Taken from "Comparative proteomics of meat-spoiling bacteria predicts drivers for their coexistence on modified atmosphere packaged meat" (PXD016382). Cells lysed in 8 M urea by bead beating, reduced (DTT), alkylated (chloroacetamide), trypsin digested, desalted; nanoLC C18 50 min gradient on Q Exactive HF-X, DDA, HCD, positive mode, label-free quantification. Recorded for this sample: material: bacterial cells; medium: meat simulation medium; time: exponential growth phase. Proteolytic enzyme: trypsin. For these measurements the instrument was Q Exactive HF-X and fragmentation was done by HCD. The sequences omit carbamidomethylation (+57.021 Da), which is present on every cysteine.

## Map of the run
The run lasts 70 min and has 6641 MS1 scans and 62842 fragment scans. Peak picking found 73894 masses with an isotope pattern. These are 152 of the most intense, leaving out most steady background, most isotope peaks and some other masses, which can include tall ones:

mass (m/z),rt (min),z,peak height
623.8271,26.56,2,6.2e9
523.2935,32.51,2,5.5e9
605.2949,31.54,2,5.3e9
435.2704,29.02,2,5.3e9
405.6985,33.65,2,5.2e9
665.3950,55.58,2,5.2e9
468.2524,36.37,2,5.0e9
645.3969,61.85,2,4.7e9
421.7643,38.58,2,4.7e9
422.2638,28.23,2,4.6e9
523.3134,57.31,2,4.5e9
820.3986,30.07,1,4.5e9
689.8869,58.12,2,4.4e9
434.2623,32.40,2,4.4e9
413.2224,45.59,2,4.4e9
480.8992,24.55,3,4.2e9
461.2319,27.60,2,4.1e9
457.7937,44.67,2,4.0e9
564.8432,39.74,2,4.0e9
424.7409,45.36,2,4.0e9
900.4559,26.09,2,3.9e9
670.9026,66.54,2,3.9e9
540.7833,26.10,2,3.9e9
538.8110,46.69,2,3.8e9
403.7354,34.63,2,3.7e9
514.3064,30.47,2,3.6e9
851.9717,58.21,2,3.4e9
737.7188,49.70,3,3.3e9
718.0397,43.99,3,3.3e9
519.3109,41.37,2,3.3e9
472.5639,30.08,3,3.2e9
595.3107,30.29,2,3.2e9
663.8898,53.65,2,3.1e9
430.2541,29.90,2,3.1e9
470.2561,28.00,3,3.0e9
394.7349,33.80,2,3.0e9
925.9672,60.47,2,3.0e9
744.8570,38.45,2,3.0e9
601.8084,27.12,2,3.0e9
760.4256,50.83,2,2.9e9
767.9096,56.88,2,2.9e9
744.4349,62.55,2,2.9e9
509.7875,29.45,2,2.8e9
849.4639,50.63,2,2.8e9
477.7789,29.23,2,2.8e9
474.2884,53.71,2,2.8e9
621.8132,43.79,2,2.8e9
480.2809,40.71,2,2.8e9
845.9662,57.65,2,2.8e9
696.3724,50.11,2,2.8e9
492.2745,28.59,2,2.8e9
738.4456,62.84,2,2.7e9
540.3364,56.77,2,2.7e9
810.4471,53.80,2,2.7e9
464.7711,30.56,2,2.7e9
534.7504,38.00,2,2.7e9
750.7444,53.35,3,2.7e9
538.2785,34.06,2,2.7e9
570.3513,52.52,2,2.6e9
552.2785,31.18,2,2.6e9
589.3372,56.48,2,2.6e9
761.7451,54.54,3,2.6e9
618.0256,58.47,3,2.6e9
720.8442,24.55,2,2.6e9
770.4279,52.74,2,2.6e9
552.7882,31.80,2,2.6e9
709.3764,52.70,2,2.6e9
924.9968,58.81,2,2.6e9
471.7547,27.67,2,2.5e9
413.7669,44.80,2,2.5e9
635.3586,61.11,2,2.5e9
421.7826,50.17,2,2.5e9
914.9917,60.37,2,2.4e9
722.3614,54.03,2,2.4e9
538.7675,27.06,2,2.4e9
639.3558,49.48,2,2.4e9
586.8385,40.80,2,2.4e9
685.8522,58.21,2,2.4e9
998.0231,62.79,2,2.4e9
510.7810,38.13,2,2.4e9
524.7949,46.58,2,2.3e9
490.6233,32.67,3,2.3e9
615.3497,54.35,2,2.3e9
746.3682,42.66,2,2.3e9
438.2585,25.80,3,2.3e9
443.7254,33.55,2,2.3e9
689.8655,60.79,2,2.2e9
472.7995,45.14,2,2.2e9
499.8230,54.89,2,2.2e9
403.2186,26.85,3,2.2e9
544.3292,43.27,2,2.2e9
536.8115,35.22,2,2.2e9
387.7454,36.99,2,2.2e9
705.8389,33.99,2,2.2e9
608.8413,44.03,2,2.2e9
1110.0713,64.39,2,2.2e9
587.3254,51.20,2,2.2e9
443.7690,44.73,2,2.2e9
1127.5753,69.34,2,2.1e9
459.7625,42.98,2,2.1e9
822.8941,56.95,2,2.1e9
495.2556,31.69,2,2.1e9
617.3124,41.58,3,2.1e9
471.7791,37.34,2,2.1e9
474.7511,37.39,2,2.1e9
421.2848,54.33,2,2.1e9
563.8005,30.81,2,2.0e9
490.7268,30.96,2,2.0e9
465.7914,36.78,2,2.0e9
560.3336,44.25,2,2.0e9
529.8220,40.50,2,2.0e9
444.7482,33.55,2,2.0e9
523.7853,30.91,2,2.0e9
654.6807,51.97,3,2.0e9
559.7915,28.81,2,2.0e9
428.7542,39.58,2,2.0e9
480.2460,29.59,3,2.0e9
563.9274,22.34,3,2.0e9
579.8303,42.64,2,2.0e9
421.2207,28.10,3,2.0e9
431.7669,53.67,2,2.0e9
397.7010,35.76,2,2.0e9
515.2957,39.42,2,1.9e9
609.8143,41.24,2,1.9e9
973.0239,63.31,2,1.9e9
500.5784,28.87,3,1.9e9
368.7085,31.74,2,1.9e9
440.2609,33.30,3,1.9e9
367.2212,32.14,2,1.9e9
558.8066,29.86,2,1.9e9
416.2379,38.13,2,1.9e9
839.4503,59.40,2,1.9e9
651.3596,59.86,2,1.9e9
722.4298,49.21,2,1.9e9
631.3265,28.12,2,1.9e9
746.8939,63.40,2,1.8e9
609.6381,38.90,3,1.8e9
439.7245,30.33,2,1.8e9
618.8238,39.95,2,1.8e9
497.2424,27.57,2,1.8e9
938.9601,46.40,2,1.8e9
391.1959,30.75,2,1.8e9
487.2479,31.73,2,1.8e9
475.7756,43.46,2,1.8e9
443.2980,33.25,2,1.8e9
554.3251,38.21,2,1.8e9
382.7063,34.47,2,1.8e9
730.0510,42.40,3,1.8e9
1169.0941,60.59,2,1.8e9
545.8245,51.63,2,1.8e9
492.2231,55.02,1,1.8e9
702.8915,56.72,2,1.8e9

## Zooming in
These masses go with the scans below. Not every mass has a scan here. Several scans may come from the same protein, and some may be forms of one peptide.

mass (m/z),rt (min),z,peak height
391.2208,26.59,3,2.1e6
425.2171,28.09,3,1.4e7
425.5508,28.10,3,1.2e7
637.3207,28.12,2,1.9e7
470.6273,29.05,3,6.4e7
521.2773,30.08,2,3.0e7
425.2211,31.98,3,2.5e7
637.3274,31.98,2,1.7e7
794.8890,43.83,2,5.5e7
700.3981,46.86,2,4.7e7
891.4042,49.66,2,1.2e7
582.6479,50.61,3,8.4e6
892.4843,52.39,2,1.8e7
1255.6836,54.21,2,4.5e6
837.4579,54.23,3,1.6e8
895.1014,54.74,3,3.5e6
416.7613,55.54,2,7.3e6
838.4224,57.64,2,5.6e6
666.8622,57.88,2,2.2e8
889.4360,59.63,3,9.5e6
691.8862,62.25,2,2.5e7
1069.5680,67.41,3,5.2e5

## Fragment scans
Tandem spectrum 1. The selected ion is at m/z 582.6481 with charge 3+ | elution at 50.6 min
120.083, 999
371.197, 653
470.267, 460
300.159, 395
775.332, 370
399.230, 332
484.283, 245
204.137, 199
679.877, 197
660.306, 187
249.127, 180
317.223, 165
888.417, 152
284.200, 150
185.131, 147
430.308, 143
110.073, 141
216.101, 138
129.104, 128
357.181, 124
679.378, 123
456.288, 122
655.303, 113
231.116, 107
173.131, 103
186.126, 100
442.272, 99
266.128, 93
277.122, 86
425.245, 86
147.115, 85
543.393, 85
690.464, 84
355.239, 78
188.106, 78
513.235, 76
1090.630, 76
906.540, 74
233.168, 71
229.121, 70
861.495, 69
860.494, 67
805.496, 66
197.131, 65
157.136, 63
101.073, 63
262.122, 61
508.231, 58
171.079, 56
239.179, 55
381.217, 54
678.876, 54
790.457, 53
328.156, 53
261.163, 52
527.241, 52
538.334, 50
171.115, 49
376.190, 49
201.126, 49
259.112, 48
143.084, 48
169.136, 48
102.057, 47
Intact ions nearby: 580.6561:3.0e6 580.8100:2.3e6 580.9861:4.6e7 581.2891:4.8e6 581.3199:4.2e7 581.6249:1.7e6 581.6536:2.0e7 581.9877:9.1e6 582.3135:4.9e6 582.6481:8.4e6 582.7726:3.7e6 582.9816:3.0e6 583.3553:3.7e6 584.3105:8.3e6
Peak identities: 147.115 (y1 +K) | 204.137 (y2 +G) | 317.223 (y3 +L) | 430.308 (y4 +L) | 543.393 (y5 +L) | 690.464 (y6 +F) | 805.496 (y7 +D) | 906.540 (y8 +T) | 1090.630 (y10 +PS) | 262.122 (b2 +FN) | 527.241 (b4 +QH) | 655.303 (b5 +Q) | 328.156 (b5(2+)) | 129.104 (y1-18) | 186.126 (y2-18) | 284.200 (int LLG) | 376.190 (int DFL) | 508.231 (int NQHQ) | 101.073 (imm(Q)) | 110.073 (imm(H)) | 120.083 (imm(F))
Suggested sequence: FNQHQPSTDFLLLGK picked at isotope +1
Probability: 0.99
Alternative assignments: none
From: FtsW/RodA/SpoVE family cell cycle protein (RAK27_00470, A0AAW9JTW2)

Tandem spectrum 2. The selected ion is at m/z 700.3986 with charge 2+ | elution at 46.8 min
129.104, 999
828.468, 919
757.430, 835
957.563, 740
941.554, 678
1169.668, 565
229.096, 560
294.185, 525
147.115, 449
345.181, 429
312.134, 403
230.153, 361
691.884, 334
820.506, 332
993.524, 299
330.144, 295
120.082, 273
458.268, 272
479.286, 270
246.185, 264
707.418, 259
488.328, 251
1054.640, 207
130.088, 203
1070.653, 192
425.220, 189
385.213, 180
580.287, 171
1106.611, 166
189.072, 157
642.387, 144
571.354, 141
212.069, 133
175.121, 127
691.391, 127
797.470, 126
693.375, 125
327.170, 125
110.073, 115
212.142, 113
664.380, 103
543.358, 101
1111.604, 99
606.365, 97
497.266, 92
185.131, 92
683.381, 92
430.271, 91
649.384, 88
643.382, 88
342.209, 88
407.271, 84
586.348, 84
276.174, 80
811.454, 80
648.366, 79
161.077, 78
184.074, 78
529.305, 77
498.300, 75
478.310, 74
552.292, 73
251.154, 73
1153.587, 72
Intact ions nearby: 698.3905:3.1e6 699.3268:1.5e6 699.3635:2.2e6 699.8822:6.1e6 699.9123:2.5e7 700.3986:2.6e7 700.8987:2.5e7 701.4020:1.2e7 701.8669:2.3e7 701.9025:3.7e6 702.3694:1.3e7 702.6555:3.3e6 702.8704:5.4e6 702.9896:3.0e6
Peak identities: 147.115 (y1 +K) | 294.185 (y2 +F) | 407.271 (y3 +L) | 478.310 (y4 +A) | 606.365 (y5 +Q) | 707.418 (y6 +T) | 820.506 (y7 +L) | 957.563 (y8 +H) | 479.286 (y8(2+)) | 1070.653 (y9 +I) | 586.348 (y10(2+) +T) | 643.382 (y11(2+) +N) | 229.096 (b2 +NN) | 330.144 (b3 +T) | 580.287 (b5 +IH) | 693.375 (b6 +L) | 993.524 (b9 +TQA) | 497.266 (b9(2+)) | 1106.611 (b10 +L) | 129.104 (y1-18) | 130.088 (y1-17) | 276.174 (y2-18) | 212.069 (b2-17) | 312.134 (b3-18) | 425.220 (b4-18) | 552.292 (a5) | 691.391 (parent-18(2+)) | 691.884 (parent-17(2+)) | 185.131 (int AL) | 251.154 (int IH) | 110.073 (imm(H)) | 120.082 (imm(F))
Suggested sequence: NNTIHLTQALFK
Probability: 0.99
Alternative assignments: none
From: 5-bromo-4-chloroindolyl phosphate hydrolysis family protein (RAK27_16025, A0AAW9JTI7)
Likely co-fragmented peptide: TKDILAGPDILSR, 2+, precursor 699.91. Ions: 175.121 (y1) | 230.153 (b2) | 345.181 (b3) | 458.268 (b4) | 488.328 (y4) | 571.354 (b5) | 642.387 (b6) | 757.430 (y7) | 828.468 (y8) | 941.554 (y9) | 1054.640 (y10) | 1169.668 (y11)

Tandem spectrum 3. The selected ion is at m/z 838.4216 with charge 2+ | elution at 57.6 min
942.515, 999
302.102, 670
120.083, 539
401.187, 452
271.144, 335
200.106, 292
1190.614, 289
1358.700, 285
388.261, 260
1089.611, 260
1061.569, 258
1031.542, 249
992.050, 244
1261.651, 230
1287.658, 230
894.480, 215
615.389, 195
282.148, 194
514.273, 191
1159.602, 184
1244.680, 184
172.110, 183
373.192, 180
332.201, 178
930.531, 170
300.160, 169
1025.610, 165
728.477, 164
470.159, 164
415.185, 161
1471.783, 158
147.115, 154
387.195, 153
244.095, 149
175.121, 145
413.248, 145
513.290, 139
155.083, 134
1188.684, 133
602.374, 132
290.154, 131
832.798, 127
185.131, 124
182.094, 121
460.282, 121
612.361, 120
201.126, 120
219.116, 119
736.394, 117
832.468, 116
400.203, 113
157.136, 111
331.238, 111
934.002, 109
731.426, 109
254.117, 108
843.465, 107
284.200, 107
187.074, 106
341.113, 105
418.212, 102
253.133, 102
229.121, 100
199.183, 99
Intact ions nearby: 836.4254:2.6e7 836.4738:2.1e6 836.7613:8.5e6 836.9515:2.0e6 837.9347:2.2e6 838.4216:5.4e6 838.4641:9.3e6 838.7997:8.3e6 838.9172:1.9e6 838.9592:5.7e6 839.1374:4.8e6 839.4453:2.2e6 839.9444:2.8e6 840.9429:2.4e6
Peak identities: 147.115 (y1 +K) | 331.238 (y3 +LA) | 460.282 (y4 +E) | 930.531 (y8) | 1061.569 (y9 +M) | 1190.614 (y10 +E) | 1261.651 (y11 +A) | 187.074 (b2 +AD) | 302.102 (b3 +D) | 415.185 (b4 +L) | 201.126 (y2-17) | 387.195 (a4)
Suggested sequence: ADDLAEMDLEIELAK
Probability: 0.99
Alternative assignments: none
From: 5-bromo-4-chloroindolyl phosphate hydrolysis family protein (RAK27_16025, A0AAW9JTI7)

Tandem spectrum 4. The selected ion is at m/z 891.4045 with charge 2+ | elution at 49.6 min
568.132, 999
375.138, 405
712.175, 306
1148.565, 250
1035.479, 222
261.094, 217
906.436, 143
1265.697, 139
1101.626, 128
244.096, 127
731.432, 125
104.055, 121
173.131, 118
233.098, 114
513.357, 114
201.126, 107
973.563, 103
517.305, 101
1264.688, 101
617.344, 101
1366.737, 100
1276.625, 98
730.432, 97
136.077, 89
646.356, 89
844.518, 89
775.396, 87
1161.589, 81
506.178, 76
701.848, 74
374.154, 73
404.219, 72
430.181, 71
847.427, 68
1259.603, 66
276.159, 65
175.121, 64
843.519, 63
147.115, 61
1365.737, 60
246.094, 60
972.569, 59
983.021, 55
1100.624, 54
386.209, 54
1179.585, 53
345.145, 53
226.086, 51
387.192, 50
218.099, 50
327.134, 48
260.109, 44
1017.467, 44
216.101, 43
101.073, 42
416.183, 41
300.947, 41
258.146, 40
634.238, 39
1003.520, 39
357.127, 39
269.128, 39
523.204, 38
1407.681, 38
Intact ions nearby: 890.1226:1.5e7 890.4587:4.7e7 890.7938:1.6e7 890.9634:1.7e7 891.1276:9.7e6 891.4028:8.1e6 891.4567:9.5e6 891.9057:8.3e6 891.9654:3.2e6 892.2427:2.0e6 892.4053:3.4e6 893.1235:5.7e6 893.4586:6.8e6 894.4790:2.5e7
Peak identities: 147.115 (y1 +K) | 276.159 (y2 +E) | 404.219 (y3 +Q) | 517.305 (y4 +L) | 775.396 (y6 +EE) | 906.436 (y7 +M) | 1035.479 (y8 +E) | 1148.565 (y9 +L) | 1276.625 (y10 +Q) | 261.094 (b2 +ME) | 375.138 (b3 +N) | 506.178 (b4 +M) | 634.238 (b5 +Q) | 258.146 (y2-18) | 386.209 (y3-18) | 387.192 (y3-17) | 1017.467 (y8-18) | 1259.603 (y10-17) | 357.127 (b3-18) | 233.098 (a2) | 374.154 (int NMQ) | 101.073 (imm(Q)) | 104.055 (imm(M))
Suggested sequence: MENMQLEMEELQEK
Probability: 0.99
Alternative assignments: none
From: Cell division protein ZapA (zapA, A0AAW9JSZ5)
Likely co-fragmented peptide: ATNETYQEIINSQLR, 2+, precursor 890.46. Ions: 175.121 (y1) | 416.183 (b4) | 617.344 (y5) | 730.432 (y6) | 843.519 (y7) | 1100.624 (y9)

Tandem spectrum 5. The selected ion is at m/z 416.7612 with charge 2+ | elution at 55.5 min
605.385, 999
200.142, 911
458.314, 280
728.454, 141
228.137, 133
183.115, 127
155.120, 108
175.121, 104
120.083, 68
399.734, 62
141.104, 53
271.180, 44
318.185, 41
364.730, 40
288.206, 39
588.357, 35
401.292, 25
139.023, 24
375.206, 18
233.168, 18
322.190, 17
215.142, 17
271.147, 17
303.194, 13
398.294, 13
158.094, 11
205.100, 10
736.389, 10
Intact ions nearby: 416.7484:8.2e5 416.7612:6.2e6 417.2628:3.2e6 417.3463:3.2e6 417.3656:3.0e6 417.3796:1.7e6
Peak identities: 175.121 (y1 +R) | 288.206 (y2 +L) | 401.292 (y3 +I) | 458.314 (y4 +G) | 605.385 (y5 +F) | 303.194 (y5(2+)) | 228.137 (b2 +NI) | 375.206 (b3 +F) | 158.094 (y1-17) | 271.180 (y2-17) | 588.357 (y5-17) | 200.142 (a2) | 205.100 (int FG) | 318.185 (int IFG) | 120.083 (imm(F))
Suggested sequence: NIFGILR
Probability: 0.99
Alternative assignments: none
From: 5-bromo-4-chloroindolyl phosphate hydrolysis family protein (RAK27_16025, A0AAW9JTI7)

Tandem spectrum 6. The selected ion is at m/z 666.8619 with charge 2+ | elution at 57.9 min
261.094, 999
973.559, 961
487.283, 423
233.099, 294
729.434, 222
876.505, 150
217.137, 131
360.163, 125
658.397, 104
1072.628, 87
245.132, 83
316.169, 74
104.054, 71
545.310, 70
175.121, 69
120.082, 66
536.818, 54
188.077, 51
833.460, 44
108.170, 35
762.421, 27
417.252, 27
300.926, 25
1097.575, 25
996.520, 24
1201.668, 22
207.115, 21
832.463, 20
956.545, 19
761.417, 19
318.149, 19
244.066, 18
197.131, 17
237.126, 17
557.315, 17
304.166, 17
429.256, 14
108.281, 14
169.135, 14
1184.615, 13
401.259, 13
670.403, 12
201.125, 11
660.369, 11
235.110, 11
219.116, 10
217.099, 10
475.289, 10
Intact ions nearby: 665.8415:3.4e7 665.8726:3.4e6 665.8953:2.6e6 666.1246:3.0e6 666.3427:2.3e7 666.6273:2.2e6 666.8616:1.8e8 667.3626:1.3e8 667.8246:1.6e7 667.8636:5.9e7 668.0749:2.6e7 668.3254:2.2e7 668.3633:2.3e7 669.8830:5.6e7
Peak identities: 175.121 (y1 +R) | 304.166 (y2 +E) | 417.252 (y3 +L) | 545.310 (y4 +Q) | 658.397 (y5 +L) | 729.434 (y6 +A) | 876.505 (y7 +F) | 973.559 (y8 +P) | 487.283 (y8(2+)) | 1072.628 (y9 +V) | 536.818 (y9(2+)) | 1201.668 (y10 +E) | 261.094 (b2 +ME) | 360.163 (b3 +V) | 233.099 (a2) | 169.135 (int VP-28) | 197.131 (int VP) | 217.137 (int PF-28) | 219.116 (int FA) | 245.132 (int PF) | 316.169 (int PFA) | 429.256 (int PFAL) | 557.315 (int PFALQ) | 670.403 (int PFALQL) | 104.054 (imm(M)) | 120.082 (imm(F))
Suggested sequence: MEVPFALQLER
Probability: 0.99
Alternative assignments: none
From: DUF1149 family protein (RAK27_00700, A0AAW9JY84)

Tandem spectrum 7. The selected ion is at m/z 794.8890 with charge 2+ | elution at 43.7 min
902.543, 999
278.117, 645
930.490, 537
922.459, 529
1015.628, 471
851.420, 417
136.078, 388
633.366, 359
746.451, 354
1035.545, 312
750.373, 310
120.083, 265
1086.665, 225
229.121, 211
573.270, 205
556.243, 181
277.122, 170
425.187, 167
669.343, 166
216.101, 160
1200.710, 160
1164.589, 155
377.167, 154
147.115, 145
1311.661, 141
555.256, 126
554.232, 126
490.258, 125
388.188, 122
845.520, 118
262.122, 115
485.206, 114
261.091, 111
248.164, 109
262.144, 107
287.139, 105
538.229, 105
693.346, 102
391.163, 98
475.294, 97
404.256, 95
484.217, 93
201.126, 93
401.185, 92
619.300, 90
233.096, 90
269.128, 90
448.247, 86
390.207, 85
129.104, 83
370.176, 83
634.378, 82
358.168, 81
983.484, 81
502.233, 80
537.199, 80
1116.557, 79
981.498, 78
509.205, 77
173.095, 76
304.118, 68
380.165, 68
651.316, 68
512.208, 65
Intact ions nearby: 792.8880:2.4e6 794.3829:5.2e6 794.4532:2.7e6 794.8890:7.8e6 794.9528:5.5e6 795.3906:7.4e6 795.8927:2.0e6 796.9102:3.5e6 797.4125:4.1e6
Peak identities: 147.115 (y1 +K) | 248.164 (y2 +T) | 448.247 (y4 +AE) | 693.346 (y7 +SSA) | 750.373 (y8 +G) | 851.420 (y9 +T) | 922.459 (y10 +A) | 1035.545 (y11 +L) | 1164.589 (y12 +E) | 1311.661 (y13 +F) | 278.117 (b2 +YN) | 425.187 (b3 +F) | 554.232 (b4 +E) | 129.104 (y1-18) | 261.091 (b2-17) | 390.207 (int FEL) | 120.083 (imm(F)) | 136.078 (imm(Y))
Suggested sequence: YNFELATGSSAAETK
Probability: 0.99
Alternative assignments: none
From: DUF1149 family protein (RAK27_00700, A0AAW9JY84)
Likely co-fragmented peptide: ATNTNAIGVIGTAGTVK, 2+, precursor 794.45. Ions: 173.095 (b2) | 287.139 (b3) | 388.188 (b4) | 404.256 (y4) | 475.294 (y5) | 502.233 (b5) | 573.270 (b6) | 633.366 (y7) | 746.451 (y8) | 845.520 (y9) | 902.543 (y10) | 1015.628 (y11) | 1086.665 (y12) | 1200.710 (y13)

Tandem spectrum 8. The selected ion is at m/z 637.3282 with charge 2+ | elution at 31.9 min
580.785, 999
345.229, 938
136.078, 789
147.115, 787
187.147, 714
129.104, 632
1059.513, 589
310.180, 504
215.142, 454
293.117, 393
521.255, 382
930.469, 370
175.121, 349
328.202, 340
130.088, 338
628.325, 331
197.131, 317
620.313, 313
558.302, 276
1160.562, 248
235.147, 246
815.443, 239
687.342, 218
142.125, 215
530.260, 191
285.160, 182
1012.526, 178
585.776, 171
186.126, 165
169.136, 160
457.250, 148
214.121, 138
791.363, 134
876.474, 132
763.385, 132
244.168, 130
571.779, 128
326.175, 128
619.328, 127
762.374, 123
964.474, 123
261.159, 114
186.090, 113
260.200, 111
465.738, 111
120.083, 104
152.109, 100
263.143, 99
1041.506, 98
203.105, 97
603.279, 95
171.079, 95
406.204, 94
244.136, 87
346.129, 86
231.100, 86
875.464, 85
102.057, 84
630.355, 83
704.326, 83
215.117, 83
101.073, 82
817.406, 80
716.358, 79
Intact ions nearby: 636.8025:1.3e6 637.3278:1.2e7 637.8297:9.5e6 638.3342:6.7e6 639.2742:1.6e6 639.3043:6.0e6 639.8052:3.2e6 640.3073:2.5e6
Peak identities: 147.115 (y1 +K) | 310.180 (y2 +Y) | 457.250 (y3 +F) | 558.302 (y4 +T) | 687.342 (y5 +E) | 815.443 (y6 +K) | 930.469 (y7 +D) | 465.738 (y7(2+)) | 1059.513 (y8 +E) | 530.260 (y8(2+)) | 1160.562 (y9 +T) | 580.785 (y9(2+)) | 215.142 (b2 +LT) | 716.358 (b6) | 817.406 (b7 +T) | 964.474 (b8 +F) | 129.104 (y1-18) | 130.088 (y1-17) | 1041.506 (y8-18) | 521.255 (y8-18(2+)) | 571.779 (y9-18(2+)) | 197.131 (b2-18) | 326.175 (b3-18) | 187.147 (a2) | 628.325 (parent-18(2+)) | 203.105 (int TE-28) | 231.100 (int TE) | 346.129 (int TED) | 102.057 (imm(E)) | 120.083 (imm(F)) | 136.078 (imm(Y))
Suggested sequence: LTEDKETFYK
Probability: 0.99
Alternative assignments: none
From: 5-bromo-4-chloroindolyl phosphate hydrolysis family protein (RAK27_16025, A0AAW9JTI7)

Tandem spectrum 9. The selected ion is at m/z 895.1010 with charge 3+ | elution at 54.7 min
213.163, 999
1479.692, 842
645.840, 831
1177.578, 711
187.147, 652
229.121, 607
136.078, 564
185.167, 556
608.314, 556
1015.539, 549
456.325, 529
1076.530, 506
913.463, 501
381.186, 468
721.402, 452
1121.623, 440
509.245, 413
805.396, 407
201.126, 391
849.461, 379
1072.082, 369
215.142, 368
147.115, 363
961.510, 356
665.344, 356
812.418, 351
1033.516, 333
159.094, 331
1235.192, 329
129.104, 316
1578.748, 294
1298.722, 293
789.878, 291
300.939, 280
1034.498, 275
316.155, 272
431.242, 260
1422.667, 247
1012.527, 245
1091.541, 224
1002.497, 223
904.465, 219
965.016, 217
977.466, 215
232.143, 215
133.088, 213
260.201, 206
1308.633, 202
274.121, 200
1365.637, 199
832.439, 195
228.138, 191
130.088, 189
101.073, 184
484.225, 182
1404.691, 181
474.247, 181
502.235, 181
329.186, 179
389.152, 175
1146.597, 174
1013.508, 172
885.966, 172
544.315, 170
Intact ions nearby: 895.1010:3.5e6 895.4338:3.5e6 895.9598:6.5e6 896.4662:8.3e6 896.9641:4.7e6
Peak identities: 147.115 (y1 +K) | 381.186 (y3 +SM[+15.9949]) | 509.245 (y4 +Q) | 608.314 (y5 +V) | 721.402 (y6 +L) | 849.461 (y7 +Q) | 1012.527 (y8 +Y) | 977.466 (y17(2+)) | 1034.498 (y18(2+) +N) | 229.121 (b2 +ID) | 316.155 (b3 +S) | 502.235 (b4 +W) | 129.104 (y1-18) | 130.088 (y1-17) | 544.315 (y5-64) | 832.439 (y7-17) | 484.225 (b4-18) | 201.126 (a2) | 389.152 (int DSW) | 101.073 (imm(Q)) | 136.078 (imm(Y)) | 159.094 (imm(W))
Suggested sequence: IDSWLNPYHDVSGDAYQLVQSM[+15.9949]K picked at isotope +1
Probability: 0.98
Alternative assignments: none
From: FtsW/RodA/SpoVE family cell cycle protein (RAK27_00470, A0AAW9JTW2)

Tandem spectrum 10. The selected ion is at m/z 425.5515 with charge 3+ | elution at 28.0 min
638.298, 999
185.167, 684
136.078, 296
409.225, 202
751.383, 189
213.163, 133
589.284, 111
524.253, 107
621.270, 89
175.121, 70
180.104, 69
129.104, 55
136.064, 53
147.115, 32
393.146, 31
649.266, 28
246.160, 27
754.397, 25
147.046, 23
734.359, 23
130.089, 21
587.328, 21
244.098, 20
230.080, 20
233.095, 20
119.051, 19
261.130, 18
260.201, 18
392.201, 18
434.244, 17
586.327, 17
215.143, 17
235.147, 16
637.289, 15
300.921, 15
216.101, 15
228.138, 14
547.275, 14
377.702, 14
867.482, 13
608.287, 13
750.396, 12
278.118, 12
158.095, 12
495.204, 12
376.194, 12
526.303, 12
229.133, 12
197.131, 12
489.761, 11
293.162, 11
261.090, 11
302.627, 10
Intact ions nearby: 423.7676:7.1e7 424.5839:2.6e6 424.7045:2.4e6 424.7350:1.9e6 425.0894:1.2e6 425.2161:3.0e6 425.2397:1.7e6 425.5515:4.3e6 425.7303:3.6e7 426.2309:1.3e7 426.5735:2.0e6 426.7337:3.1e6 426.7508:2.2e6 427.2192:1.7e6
Peak identities: 147.115 (y1 +K) | 260.201 (y2 +I) | 526.303 (y4 +HE) | 754.397 (y6 +NN) | 377.702 (y6(2+)) | 867.482 (y7 +I) | 434.244 (y7(2+)) | 278.118 (b2 +YN) | 129.104 (y1-18) | 130.089 (y1-17) | 489.761 (y8-18(2+)) | 547.275 (y9-17(2+)) | 261.090 (b2-17) | 136.078 (imm(Y))
Suggested sequence: YNEINNHEIK picked at isotope +1
Probability: 0.90
Alternative assignments: none
From: 5-bromo-4-chloroindolyl phosphate hydrolysis family protein (RAK27_16025, A0AAW9JTI7)

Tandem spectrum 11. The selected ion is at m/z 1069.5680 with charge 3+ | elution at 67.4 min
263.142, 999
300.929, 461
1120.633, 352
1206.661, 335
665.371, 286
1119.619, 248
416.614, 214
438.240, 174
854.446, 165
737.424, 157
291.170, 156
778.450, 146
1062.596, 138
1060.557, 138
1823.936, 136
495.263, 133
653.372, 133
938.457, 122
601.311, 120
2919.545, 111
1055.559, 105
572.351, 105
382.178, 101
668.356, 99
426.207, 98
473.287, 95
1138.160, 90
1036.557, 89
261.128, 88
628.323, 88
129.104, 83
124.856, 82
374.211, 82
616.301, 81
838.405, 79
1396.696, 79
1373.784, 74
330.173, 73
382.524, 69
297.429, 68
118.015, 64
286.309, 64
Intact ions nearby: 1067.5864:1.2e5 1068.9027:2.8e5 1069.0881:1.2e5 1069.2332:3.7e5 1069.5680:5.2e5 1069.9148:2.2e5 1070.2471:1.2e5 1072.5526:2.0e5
Peak identities: no assignments
Suggested sequence: no confident match

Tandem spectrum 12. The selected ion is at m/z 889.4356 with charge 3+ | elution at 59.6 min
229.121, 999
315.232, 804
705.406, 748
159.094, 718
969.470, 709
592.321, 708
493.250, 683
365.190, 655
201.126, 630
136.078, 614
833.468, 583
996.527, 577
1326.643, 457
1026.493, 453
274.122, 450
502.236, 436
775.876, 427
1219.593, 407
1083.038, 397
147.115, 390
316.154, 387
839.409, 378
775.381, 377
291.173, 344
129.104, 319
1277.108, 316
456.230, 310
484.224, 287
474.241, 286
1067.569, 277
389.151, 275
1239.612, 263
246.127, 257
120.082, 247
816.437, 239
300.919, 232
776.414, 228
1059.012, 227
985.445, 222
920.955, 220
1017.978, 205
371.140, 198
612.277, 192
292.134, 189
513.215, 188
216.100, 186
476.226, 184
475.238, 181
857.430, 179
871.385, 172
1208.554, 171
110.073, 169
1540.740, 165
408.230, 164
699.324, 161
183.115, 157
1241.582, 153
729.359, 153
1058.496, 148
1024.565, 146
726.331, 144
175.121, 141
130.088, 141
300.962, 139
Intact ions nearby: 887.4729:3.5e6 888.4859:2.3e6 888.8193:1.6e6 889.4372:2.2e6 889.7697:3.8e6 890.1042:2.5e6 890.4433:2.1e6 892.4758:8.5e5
Peak identities: 147.115 (y1 +K) | 365.190 (y3 +SM) | 493.250 (y4 +Q) | 592.321 (y5 +V) | 705.406 (y6 +L) | 833.468 (y7 +Q) | 996.527 (y8 +Y) | 1067.569 (y9 +A) | 1239.612 (y11 +GD) | 1326.643 (y12 +S) | 1540.740 (y14 +DV) | 839.409 (y15(2+) +H) | 969.470 (y17(2+) +PY) | 1026.493 (y18(2+) +N) | 1083.038 (y19(2+) +L) | 1219.593 (y21(2+) +SW) | 1277.108 (y22(2+) +D) | 229.121 (b2 +ID) | 316.154 (b3 +S) | 502.236 (b4 +W) | 1241.582 (b10) | 129.104 (y1-18) | 130.088 (y1-17) | 475.238 (y4-18) | 476.226 (y4-17) | 816.437 (y7-17) | 408.230 (y7-18(2+)) | 1017.978 (y18-17(2+)) | 484.224 (b4-18) | 201.126 (a2) | 474.241 (a4) | 216.100 (int QS) | 246.127 (int SW-28) | 274.122 (int SW) | 292.134 (int YQ) | 371.140 (int DSW-18) | 389.151 (int DSW) | 513.215 (int PYHD) | 110.073 (imm(H)) | 136.078 (imm(Y)) | 159.094 (imm(W))
Suggested sequence: IDSWLNPYHDVSGDAYQLVQSMK
Probability: 0.99
Alternative assignments: none
From: FtsW/RodA/SpoVE family cell cycle protein (RAK27_00470, A0AAW9JTW2)

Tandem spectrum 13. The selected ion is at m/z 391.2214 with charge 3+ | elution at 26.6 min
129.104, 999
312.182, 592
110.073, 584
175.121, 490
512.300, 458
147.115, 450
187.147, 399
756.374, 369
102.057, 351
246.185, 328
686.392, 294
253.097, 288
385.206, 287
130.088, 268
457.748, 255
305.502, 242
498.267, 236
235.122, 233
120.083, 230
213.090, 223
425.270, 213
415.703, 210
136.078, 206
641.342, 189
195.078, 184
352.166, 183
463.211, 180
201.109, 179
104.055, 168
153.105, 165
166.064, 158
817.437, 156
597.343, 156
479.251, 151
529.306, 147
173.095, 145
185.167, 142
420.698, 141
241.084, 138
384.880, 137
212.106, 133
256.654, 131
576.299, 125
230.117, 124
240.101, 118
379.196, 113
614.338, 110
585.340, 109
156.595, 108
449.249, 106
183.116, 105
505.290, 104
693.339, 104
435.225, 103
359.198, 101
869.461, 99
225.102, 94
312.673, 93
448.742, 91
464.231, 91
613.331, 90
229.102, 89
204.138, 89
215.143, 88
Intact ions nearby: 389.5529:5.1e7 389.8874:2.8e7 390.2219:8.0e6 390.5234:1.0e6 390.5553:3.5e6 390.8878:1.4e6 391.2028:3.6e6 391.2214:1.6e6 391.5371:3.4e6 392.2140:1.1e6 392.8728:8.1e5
Peak identities: 175.121 (y1 +R) | 312.182 (y2 +H) | 156.595 (y2(2+)) | 425.270 (y3 +L) | 512.300 (y4 +S) | 256.654 (y4(2+)) | 641.342 (y5 +E) | 756.374 (y6 +D) | 869.461 (y7 +I) | 529.306 (b5) | 498.267 (b9(2+)) | 183.116 (b2-17) | 384.880 (parent-17(3+)) | 102.057 (imm(E)) | 110.073 (imm(H))
Suggested sequence: KATIDESLHR picked at isotope +2
Probability: 0.99
Alternative assignments: none
From: 5-bromo-4-chloroindolyl phosphate hydrolysis family protein (RAK27_16025, A0AAW9JTI7)

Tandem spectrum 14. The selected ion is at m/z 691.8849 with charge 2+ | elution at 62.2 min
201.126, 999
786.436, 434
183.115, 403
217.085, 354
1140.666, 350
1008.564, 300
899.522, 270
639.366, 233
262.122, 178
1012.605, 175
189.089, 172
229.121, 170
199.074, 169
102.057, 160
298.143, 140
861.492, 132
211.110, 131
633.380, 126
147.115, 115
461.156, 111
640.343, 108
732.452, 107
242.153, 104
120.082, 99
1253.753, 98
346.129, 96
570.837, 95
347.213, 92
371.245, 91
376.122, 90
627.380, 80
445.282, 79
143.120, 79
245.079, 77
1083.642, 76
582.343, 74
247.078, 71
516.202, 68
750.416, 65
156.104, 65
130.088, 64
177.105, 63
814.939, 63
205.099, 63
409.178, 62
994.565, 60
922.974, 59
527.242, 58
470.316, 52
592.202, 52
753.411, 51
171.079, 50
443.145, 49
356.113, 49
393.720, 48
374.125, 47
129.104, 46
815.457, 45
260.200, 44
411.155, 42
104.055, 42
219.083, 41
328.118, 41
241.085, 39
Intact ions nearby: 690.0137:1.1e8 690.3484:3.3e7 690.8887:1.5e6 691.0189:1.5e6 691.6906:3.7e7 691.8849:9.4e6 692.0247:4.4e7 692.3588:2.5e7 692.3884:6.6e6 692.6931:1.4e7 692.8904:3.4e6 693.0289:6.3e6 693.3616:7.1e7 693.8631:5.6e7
Peak identities: 371.245 (y3 +PVR) | 470.316 (y4 +V) | 633.380 (y5 +Y) | 732.452 (y6 +V) | 861.492 (y7 +E) | 1008.564 (y8 +F) | 205.099 (b2 +GF) | 262.122 (b3 +G) | 177.105 (a2) | 102.057 (imm(E)) | 120.082 (imm(F))
Suggested sequence: GFGIFEVYVPVR
Probability: 0.99
Alternative assignments: none
From: FtsW/RodA/SpoVE family cell cycle protein (RAK27_00470, A0AAW9JTW2)
Likely co-fragmented peptide: EVSEEDMLGALLFGHNAIK, 3+, precursor 691.69. Ions: 147.115 (y1) | 229.121 (b2) | 260.200 (y2) | 445.282 (y4) | 582.343 (y5) | 639.366 (y6) | 786.436 (y7) | 899.522 (y8) | 1012.605 (y9) | 1083.642 (y10) | 1140.666 (y11) | 1253.753 (y12)

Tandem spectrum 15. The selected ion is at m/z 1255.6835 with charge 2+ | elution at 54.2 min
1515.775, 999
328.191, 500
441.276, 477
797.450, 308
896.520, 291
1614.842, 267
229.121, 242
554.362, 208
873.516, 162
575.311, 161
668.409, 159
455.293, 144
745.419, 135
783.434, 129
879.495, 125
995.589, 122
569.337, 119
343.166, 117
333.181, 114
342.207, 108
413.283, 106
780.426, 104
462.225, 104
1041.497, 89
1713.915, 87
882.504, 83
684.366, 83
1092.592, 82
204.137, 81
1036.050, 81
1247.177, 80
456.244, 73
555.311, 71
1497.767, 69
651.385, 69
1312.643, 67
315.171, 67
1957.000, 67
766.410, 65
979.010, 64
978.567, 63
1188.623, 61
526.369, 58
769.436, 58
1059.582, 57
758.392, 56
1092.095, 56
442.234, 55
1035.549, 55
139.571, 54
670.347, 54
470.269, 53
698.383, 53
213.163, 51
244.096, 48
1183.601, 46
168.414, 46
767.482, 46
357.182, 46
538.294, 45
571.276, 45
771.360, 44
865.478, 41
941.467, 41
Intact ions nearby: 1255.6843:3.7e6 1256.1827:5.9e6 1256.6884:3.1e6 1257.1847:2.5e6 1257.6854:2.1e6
Peak identities: 204.137 (y2 +GK) | 333.181 (y3 +E) | 462.225 (y4 +E) | 575.311 (y5 +L) | 745.419 (y7 +GI) | 873.516 (y8 +K) | 1059.582 (y10 +AD) | 1188.623 (y11 +E) | 1515.775 (y14 +PTE) | 758.392 (y14(2+)) | 1614.842 (y15 +V) | 1713.915 (y16 +V) | 1957.000 (y18 +NE) | 979.010 (y18(2+)) | 1035.549 (y19(2+) +I) | 1092.095 (y20(2+) +L) | 229.121 (b2 +VE) | 328.191 (b3 +V) | 441.276 (b4 +L) | 554.362 (b5 +I) | 668.409 (b6 +N) | 797.450 (b7 +E) | 896.520 (b8 +V) | 995.589 (b9 +V) | 315.171 (y3-18) | 1497.767 (y14-18) | 651.385 (b6-17) | 780.426 (b7-17) | 879.495 (b8-17) | 978.567 (b9-17) | 413.283 (a4) | 526.369 (a5) | 1247.177 (parent-17(2+)) | 213.163 (int VL) | 244.096 (int NE) | 342.207 (int EVL) | 343.166 (int NEV) | 357.182 (int INE) | 442.234 (int NEVV) | 455.293 (int EVLI) | 470.269 (int LINE) | 1036.050 (y19(2+) 13C) | 1092.592 (y20(2+) 13C)
Suggested sequence: VEVLINEVVPTEEADKGILEEGK
Probability: 0.99
Alternative assignments: none
From: DUF1149 family protein (RAK27_00700, A0AAW9JY84)

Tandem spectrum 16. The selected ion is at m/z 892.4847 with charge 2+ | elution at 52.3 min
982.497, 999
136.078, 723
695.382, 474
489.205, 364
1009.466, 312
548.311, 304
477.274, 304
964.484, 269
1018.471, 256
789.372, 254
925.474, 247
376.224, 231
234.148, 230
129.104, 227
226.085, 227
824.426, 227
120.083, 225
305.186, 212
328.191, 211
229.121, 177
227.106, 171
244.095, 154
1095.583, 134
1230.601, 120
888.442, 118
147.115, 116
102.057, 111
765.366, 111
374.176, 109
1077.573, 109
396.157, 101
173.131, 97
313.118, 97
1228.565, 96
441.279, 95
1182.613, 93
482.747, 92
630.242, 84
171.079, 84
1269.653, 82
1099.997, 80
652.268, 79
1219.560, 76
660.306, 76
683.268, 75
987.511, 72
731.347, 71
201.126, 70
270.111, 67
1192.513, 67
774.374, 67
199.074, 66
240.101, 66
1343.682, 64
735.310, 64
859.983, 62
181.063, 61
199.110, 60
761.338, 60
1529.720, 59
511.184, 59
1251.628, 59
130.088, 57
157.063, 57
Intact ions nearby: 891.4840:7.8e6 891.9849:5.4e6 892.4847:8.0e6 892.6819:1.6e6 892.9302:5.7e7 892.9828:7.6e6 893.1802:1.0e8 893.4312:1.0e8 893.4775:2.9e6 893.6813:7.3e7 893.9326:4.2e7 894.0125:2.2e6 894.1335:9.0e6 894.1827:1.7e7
Compared with scan 15, the neutral mass is about 726.40 Da lighter. The peaks in common include that scan's b2, b3 and b4. Shifted by that mass: scan 15's y8 to 147.115 (y1 here), y14 to 789.372 (y7 here), y15 to 888.442 (y8 here), y16 to 987.511 (y9 here), y18 to 1230.601 (y11 here).
Peak identities: 147.115 (y1 +K) | 789.372 (y7) | 888.442 (y8 +V) | 987.511 (y9 +V) | 1230.601 (y11 +NE) | 1343.682 (y12 +I) | 229.121 (b2 +VE) | 328.191 (b3 +V) | 441.279 (b4 +L) | 129.104 (y1-18) | 130.088 (y1-17) | 201.126 (a2) | 102.057 (imm(E))
Suggested sequence: VEVLINEVVPTEEADK
Probability: 0.90
Alternative assignments: none
From: DUF1149 family protein (RAK27_00700, A0AAW9JY84)
Likely co-fragmented peptide: ENSTDTATKEDGGKLPEFDYTSSLGTEFATAASK, 4+, precursor 892.93. Ions: 234.148 (y2) | 244.095 (b2) | 305.186 (y3) | 376.224 (y4) | 477.274 (y5) | 548.311 (y6) | 695.382 (y7) | 824.426 (y8) | 925.474 (y9) | 982.497 (y10) | 1095.583 (y11) | 1182.613 (y12) | 1192.513 (b11) | 1269.653 (y13)

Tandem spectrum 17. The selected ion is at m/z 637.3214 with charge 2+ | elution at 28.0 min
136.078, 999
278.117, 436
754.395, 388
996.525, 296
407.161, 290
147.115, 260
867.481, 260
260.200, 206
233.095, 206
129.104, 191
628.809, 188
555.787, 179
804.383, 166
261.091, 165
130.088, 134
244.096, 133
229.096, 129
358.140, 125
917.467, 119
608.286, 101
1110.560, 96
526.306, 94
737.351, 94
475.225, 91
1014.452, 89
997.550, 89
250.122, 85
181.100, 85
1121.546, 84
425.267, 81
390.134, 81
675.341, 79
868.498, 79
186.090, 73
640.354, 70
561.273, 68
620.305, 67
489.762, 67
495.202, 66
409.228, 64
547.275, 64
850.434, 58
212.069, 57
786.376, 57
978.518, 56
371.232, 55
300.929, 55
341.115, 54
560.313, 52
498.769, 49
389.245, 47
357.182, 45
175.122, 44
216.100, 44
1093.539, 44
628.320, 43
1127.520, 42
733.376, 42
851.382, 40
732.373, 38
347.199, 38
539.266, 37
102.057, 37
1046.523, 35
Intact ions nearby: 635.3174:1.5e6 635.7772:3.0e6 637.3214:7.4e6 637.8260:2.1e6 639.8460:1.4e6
Peak identities: 147.115 (y1 +K) | 260.200 (y2 +I) | 389.245 (y3 +E) | 526.306 (y4 +H) | 640.354 (y5 +N) | 754.395 (y6 +N) | 867.481 (y7 +I) | 996.525 (y8 +E) | 498.769 (y8(2+)) | 1110.560 (y9 +N) | 555.787 (y9(2+)) | 278.117 (b2 +YN) | 407.161 (b3 +E) | 1127.520 (b9) | 129.104 (y1-18) | 130.088 (y1-17) | 371.232 (y3-18) | 978.518 (y8-18) | 489.762 (y8-18(2+)) | 1093.539 (y9-17) | 547.275 (y9-17(2+)) | 261.091 (b2-17) | 390.134 (b3-17) | 250.122 (a2) | 628.320 (parent-18(2+)) | 628.809 (parent-17(2+)) | 216.100 (int NE-28) | 229.096 (int NN) | 244.096 (int NE) | 357.182 (int NEI) | 495.202 (int NNHE) | 102.057 (imm(E)) | 136.078 (imm(Y))
Suggested sequence: YNEINNHEIK
Probability: 0.99
Alternative assignments: none
From: 5-bromo-4-chloroindolyl phosphate hydrolysis family protein (RAK27_16025, A0AAW9JTI7)

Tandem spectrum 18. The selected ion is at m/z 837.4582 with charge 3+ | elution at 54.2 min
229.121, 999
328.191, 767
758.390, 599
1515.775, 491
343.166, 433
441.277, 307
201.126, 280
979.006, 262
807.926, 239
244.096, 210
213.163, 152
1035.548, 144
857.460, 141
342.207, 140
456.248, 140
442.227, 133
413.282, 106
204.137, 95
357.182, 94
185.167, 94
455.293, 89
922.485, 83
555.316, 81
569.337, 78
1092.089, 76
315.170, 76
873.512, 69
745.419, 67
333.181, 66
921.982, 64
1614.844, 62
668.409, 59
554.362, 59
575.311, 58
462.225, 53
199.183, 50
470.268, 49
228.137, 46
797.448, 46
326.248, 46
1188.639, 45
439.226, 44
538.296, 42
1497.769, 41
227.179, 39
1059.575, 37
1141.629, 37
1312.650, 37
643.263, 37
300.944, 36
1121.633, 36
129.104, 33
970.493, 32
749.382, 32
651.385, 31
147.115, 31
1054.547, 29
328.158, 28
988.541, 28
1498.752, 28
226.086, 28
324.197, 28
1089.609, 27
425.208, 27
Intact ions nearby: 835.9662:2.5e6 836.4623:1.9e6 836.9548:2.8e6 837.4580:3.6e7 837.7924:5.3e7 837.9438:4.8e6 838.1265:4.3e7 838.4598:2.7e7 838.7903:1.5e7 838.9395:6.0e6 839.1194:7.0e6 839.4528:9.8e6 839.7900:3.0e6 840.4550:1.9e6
Same neutral mass as scan 15, in a different charge state and at about the same time. Recurring here: that scan's y8, y10, y14, y14(2+), y15, y18(2+), y19(2+) and y20(2+).
Peak identities: 147.115 (y1 +K) | 204.137 (y2 +G) | 333.181 (y3 +E) | 462.225 (y4 +E) | 575.311 (y5 +L) | 745.419 (y7 +GI) | 873.512 (y8 +K) | 988.541 (y9 +D) | 1059.575 (y10 +A) | 1515.775 (y14) | 758.390 (y14(2+)) | 1614.844 (y15 +V) | 807.926 (y15(2+)) | 857.460 (y16(2+) +V) | 921.982 (y17(2+) +E) | 979.006 (y18(2+) +N) | 1035.548 (y19(2+) +I) | 1092.089 (y20(2+) +L) | 1141.629 (y21(2+) +V) | 229.121 (b2 +VE) | 328.191 (b3 +V) | 441.277 (b4 +L) | 554.362 (b5 +I) | 668.409 (b6 +N) | 797.448 (b7 +E) | 129.104 (y1-18) | 315.170 (y3-18) | 1497.769 (y14-18) | 1498.752 (y14-17) | 749.382 (y14-18(2+)) | 970.493 (y18-17(2+)) | 651.385 (b6-17) | 201.126 (a2) | 413.282 (a4) | 185.167 (int VL-28) | 199.183 (int LI-28) | 213.163 (int VL) | 226.086 (int NE-18) | 227.179 (int LI) | 228.137 (int IN) | 244.096 (int NE) | 324.197 (int EVL-18) | 326.248 (int VLI) | 342.207 (int EVL) | 343.166 (int NEV) | 357.182 (int INE) | 455.293 (int EVLI) | 456.248 (int INEV) | 470.268 (int LINE) | 643.263 (int PTEEAD) | 922.485 (y17(2+) 13C)
Suggested sequence: VEVLINEVVPTEEADKGILEEGK
Probability: 0.99
Alternative assignments: none
From: DUF1149 family protein (RAK27_00700, A0AAW9JY84)

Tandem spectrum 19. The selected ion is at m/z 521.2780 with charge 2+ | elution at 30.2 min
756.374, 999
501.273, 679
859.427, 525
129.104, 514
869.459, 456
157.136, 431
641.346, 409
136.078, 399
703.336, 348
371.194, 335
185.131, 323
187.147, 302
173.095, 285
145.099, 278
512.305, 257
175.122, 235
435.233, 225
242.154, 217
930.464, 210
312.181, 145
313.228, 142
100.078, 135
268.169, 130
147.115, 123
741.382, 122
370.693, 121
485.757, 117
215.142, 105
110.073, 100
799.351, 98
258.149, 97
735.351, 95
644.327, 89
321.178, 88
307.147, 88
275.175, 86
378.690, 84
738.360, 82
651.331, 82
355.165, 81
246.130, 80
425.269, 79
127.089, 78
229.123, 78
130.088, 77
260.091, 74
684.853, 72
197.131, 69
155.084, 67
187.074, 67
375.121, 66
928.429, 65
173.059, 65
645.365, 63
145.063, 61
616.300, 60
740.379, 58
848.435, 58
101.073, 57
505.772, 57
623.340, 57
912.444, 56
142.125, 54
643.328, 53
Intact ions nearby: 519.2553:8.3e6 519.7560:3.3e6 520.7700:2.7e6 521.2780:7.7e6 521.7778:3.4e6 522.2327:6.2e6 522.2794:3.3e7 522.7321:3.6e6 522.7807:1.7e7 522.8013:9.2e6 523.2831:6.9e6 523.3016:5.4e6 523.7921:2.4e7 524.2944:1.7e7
Peak identities: 175.122 (y1 +R) | 312.181 (y2 +H) | 425.269 (y3 +L) | 512.305 (y4 +S) | 641.346 (y5 +E) | 321.178 (y5(2+)) | 756.374 (y6 +D) | 378.690 (y6(2+)) | 869.459 (y7 +I) | 435.233 (y7(2+)) | 485.757 (y8(2+) +T) | 173.095 (b2 +AT) | 623.340 (y5-18) | 738.360 (y6-18) | 155.084 (b2-18) | 268.169 (b3-18) | 145.099 (a2) | 110.073 (imm(H))
Suggested sequence: ATIDESLHR
Probability: 0.99
Alternative assignments: none
From: 5-bromo-4-chloroindolyl phosphate hydrolysis family protein (RAK27_16025, A0AAW9JTI7)

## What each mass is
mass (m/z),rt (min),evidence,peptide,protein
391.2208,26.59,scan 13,KATIDESLHR picked at isotope +2,5-bromo-4-chloroindolyl phosphate hydrolysis family protein (A0AAW9JTI7)
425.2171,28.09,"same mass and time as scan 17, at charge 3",YNEINNHEIK,5-bromo-4-chloroindolyl phosphate hydrolysis family protein (A0AAW9JTI7)
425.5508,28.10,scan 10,YNEINNHEIK picked at isotope +1,5-bromo-4-chloroindolyl phosphate hydrolysis family protein (A0AAW9JTI7)
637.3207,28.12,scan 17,YNEINNHEIK,5-bromo-4-chloroindolyl phosphate hydrolysis family protein (A0AAW9JTI7)
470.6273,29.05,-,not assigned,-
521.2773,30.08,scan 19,ATIDESLHR,5-bromo-4-chloroindolyl phosphate hydrolysis family protein (A0AAW9JTI7)
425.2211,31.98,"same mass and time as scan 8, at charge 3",LTEDKETFYK,5-bromo-4-chloroindolyl phosphate hydrolysis family protein (A0AAW9JTI7)
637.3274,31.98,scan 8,LTEDKETFYK,5-bromo-4-chloroindolyl phosphate hydrolysis family protein (A0AAW9JTI7)
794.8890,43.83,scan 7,YNFELATGSSAAETK,DUF1149 family protein (A0AAW9JY84)
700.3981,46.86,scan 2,NNTIHLTQALFK,5-bromo-4-chloroindolyl phosphate hydrolysis family protein (A0AAW9JTI7)
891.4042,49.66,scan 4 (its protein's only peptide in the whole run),MENMQLEMEELQEK,zapA (rests on one peptide)
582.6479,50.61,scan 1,FNQHQPSTDFLLLGK picked at isotope +1,FtsW/RodA/SpoVE family cell cycle protein (A0AAW9JTW2)
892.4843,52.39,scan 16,VEVLINEVVPTEEADK,DUF1149 family protein (A0AAW9JY84)
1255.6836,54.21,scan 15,VEVLINEVVPTEEADKGILEEGK,DUF1149 family protein (A0AAW9JY84)
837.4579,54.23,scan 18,VEVLINEVVPTEEADKGILEEGK,DUF1149 family protein (A0AAW9JY84)
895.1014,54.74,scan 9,IDSWLNPYHDVSGDAYQLVQSM[+15.9949]K picked at isotope +1,FtsW/RodA/SpoVE family cell cycle protein (A0AAW9JTW2)
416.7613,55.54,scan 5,NIFGILR,5-bromo-4-chloroindolyl phosphate hydrolysis family protein (A0AAW9JTI7)
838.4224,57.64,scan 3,ADDLAEMDLEIELAK,5-bromo-4-chloroindolyl phosphate hydrolysis family protein (A0AAW9JTI7)
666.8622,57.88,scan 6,MEVPFALQLER,DUF1149 family protein (A0AAW9JY84)
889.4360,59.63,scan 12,IDSWLNPYHDVSGDAYQLVQSMK,FtsW/RodA/SpoVE family cell cycle protein (A0AAW9JTW2)
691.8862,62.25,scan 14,GFGIFEVYVPVR,FtsW/RodA/SpoVE family cell cycle protein (A0AAW9JTW2)
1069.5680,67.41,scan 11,not assigned,-

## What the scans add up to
- Scans 1, 9, 12 and 14: 3 peptides of FtsW/RodA/SpoVE family cell cycle protein (RAK27_00470, A0AAW9JTW2). These scans cover residues 156-170, 250-272 and 283-294 of its 410 residues.
- Scans 2, 3, 5, 8, 10, 13, 17 and 19: 7 peptides of 5-bromo-4-chloroindolyl phosphate hydrolysis family protein (RAK27_16025, A0AAW9JTI7). These scans cover residues 7-13, 66-85, 128-139, 169-178 and 209-223 of its 236 residues.
- Scans 6, 7, 15, 16 and 18: 4 peptides of DUF1149 family protein (RAK27_00700, A0AAW9JY84). These scans cover residues 13-50 and 54-64 of its 125 residues.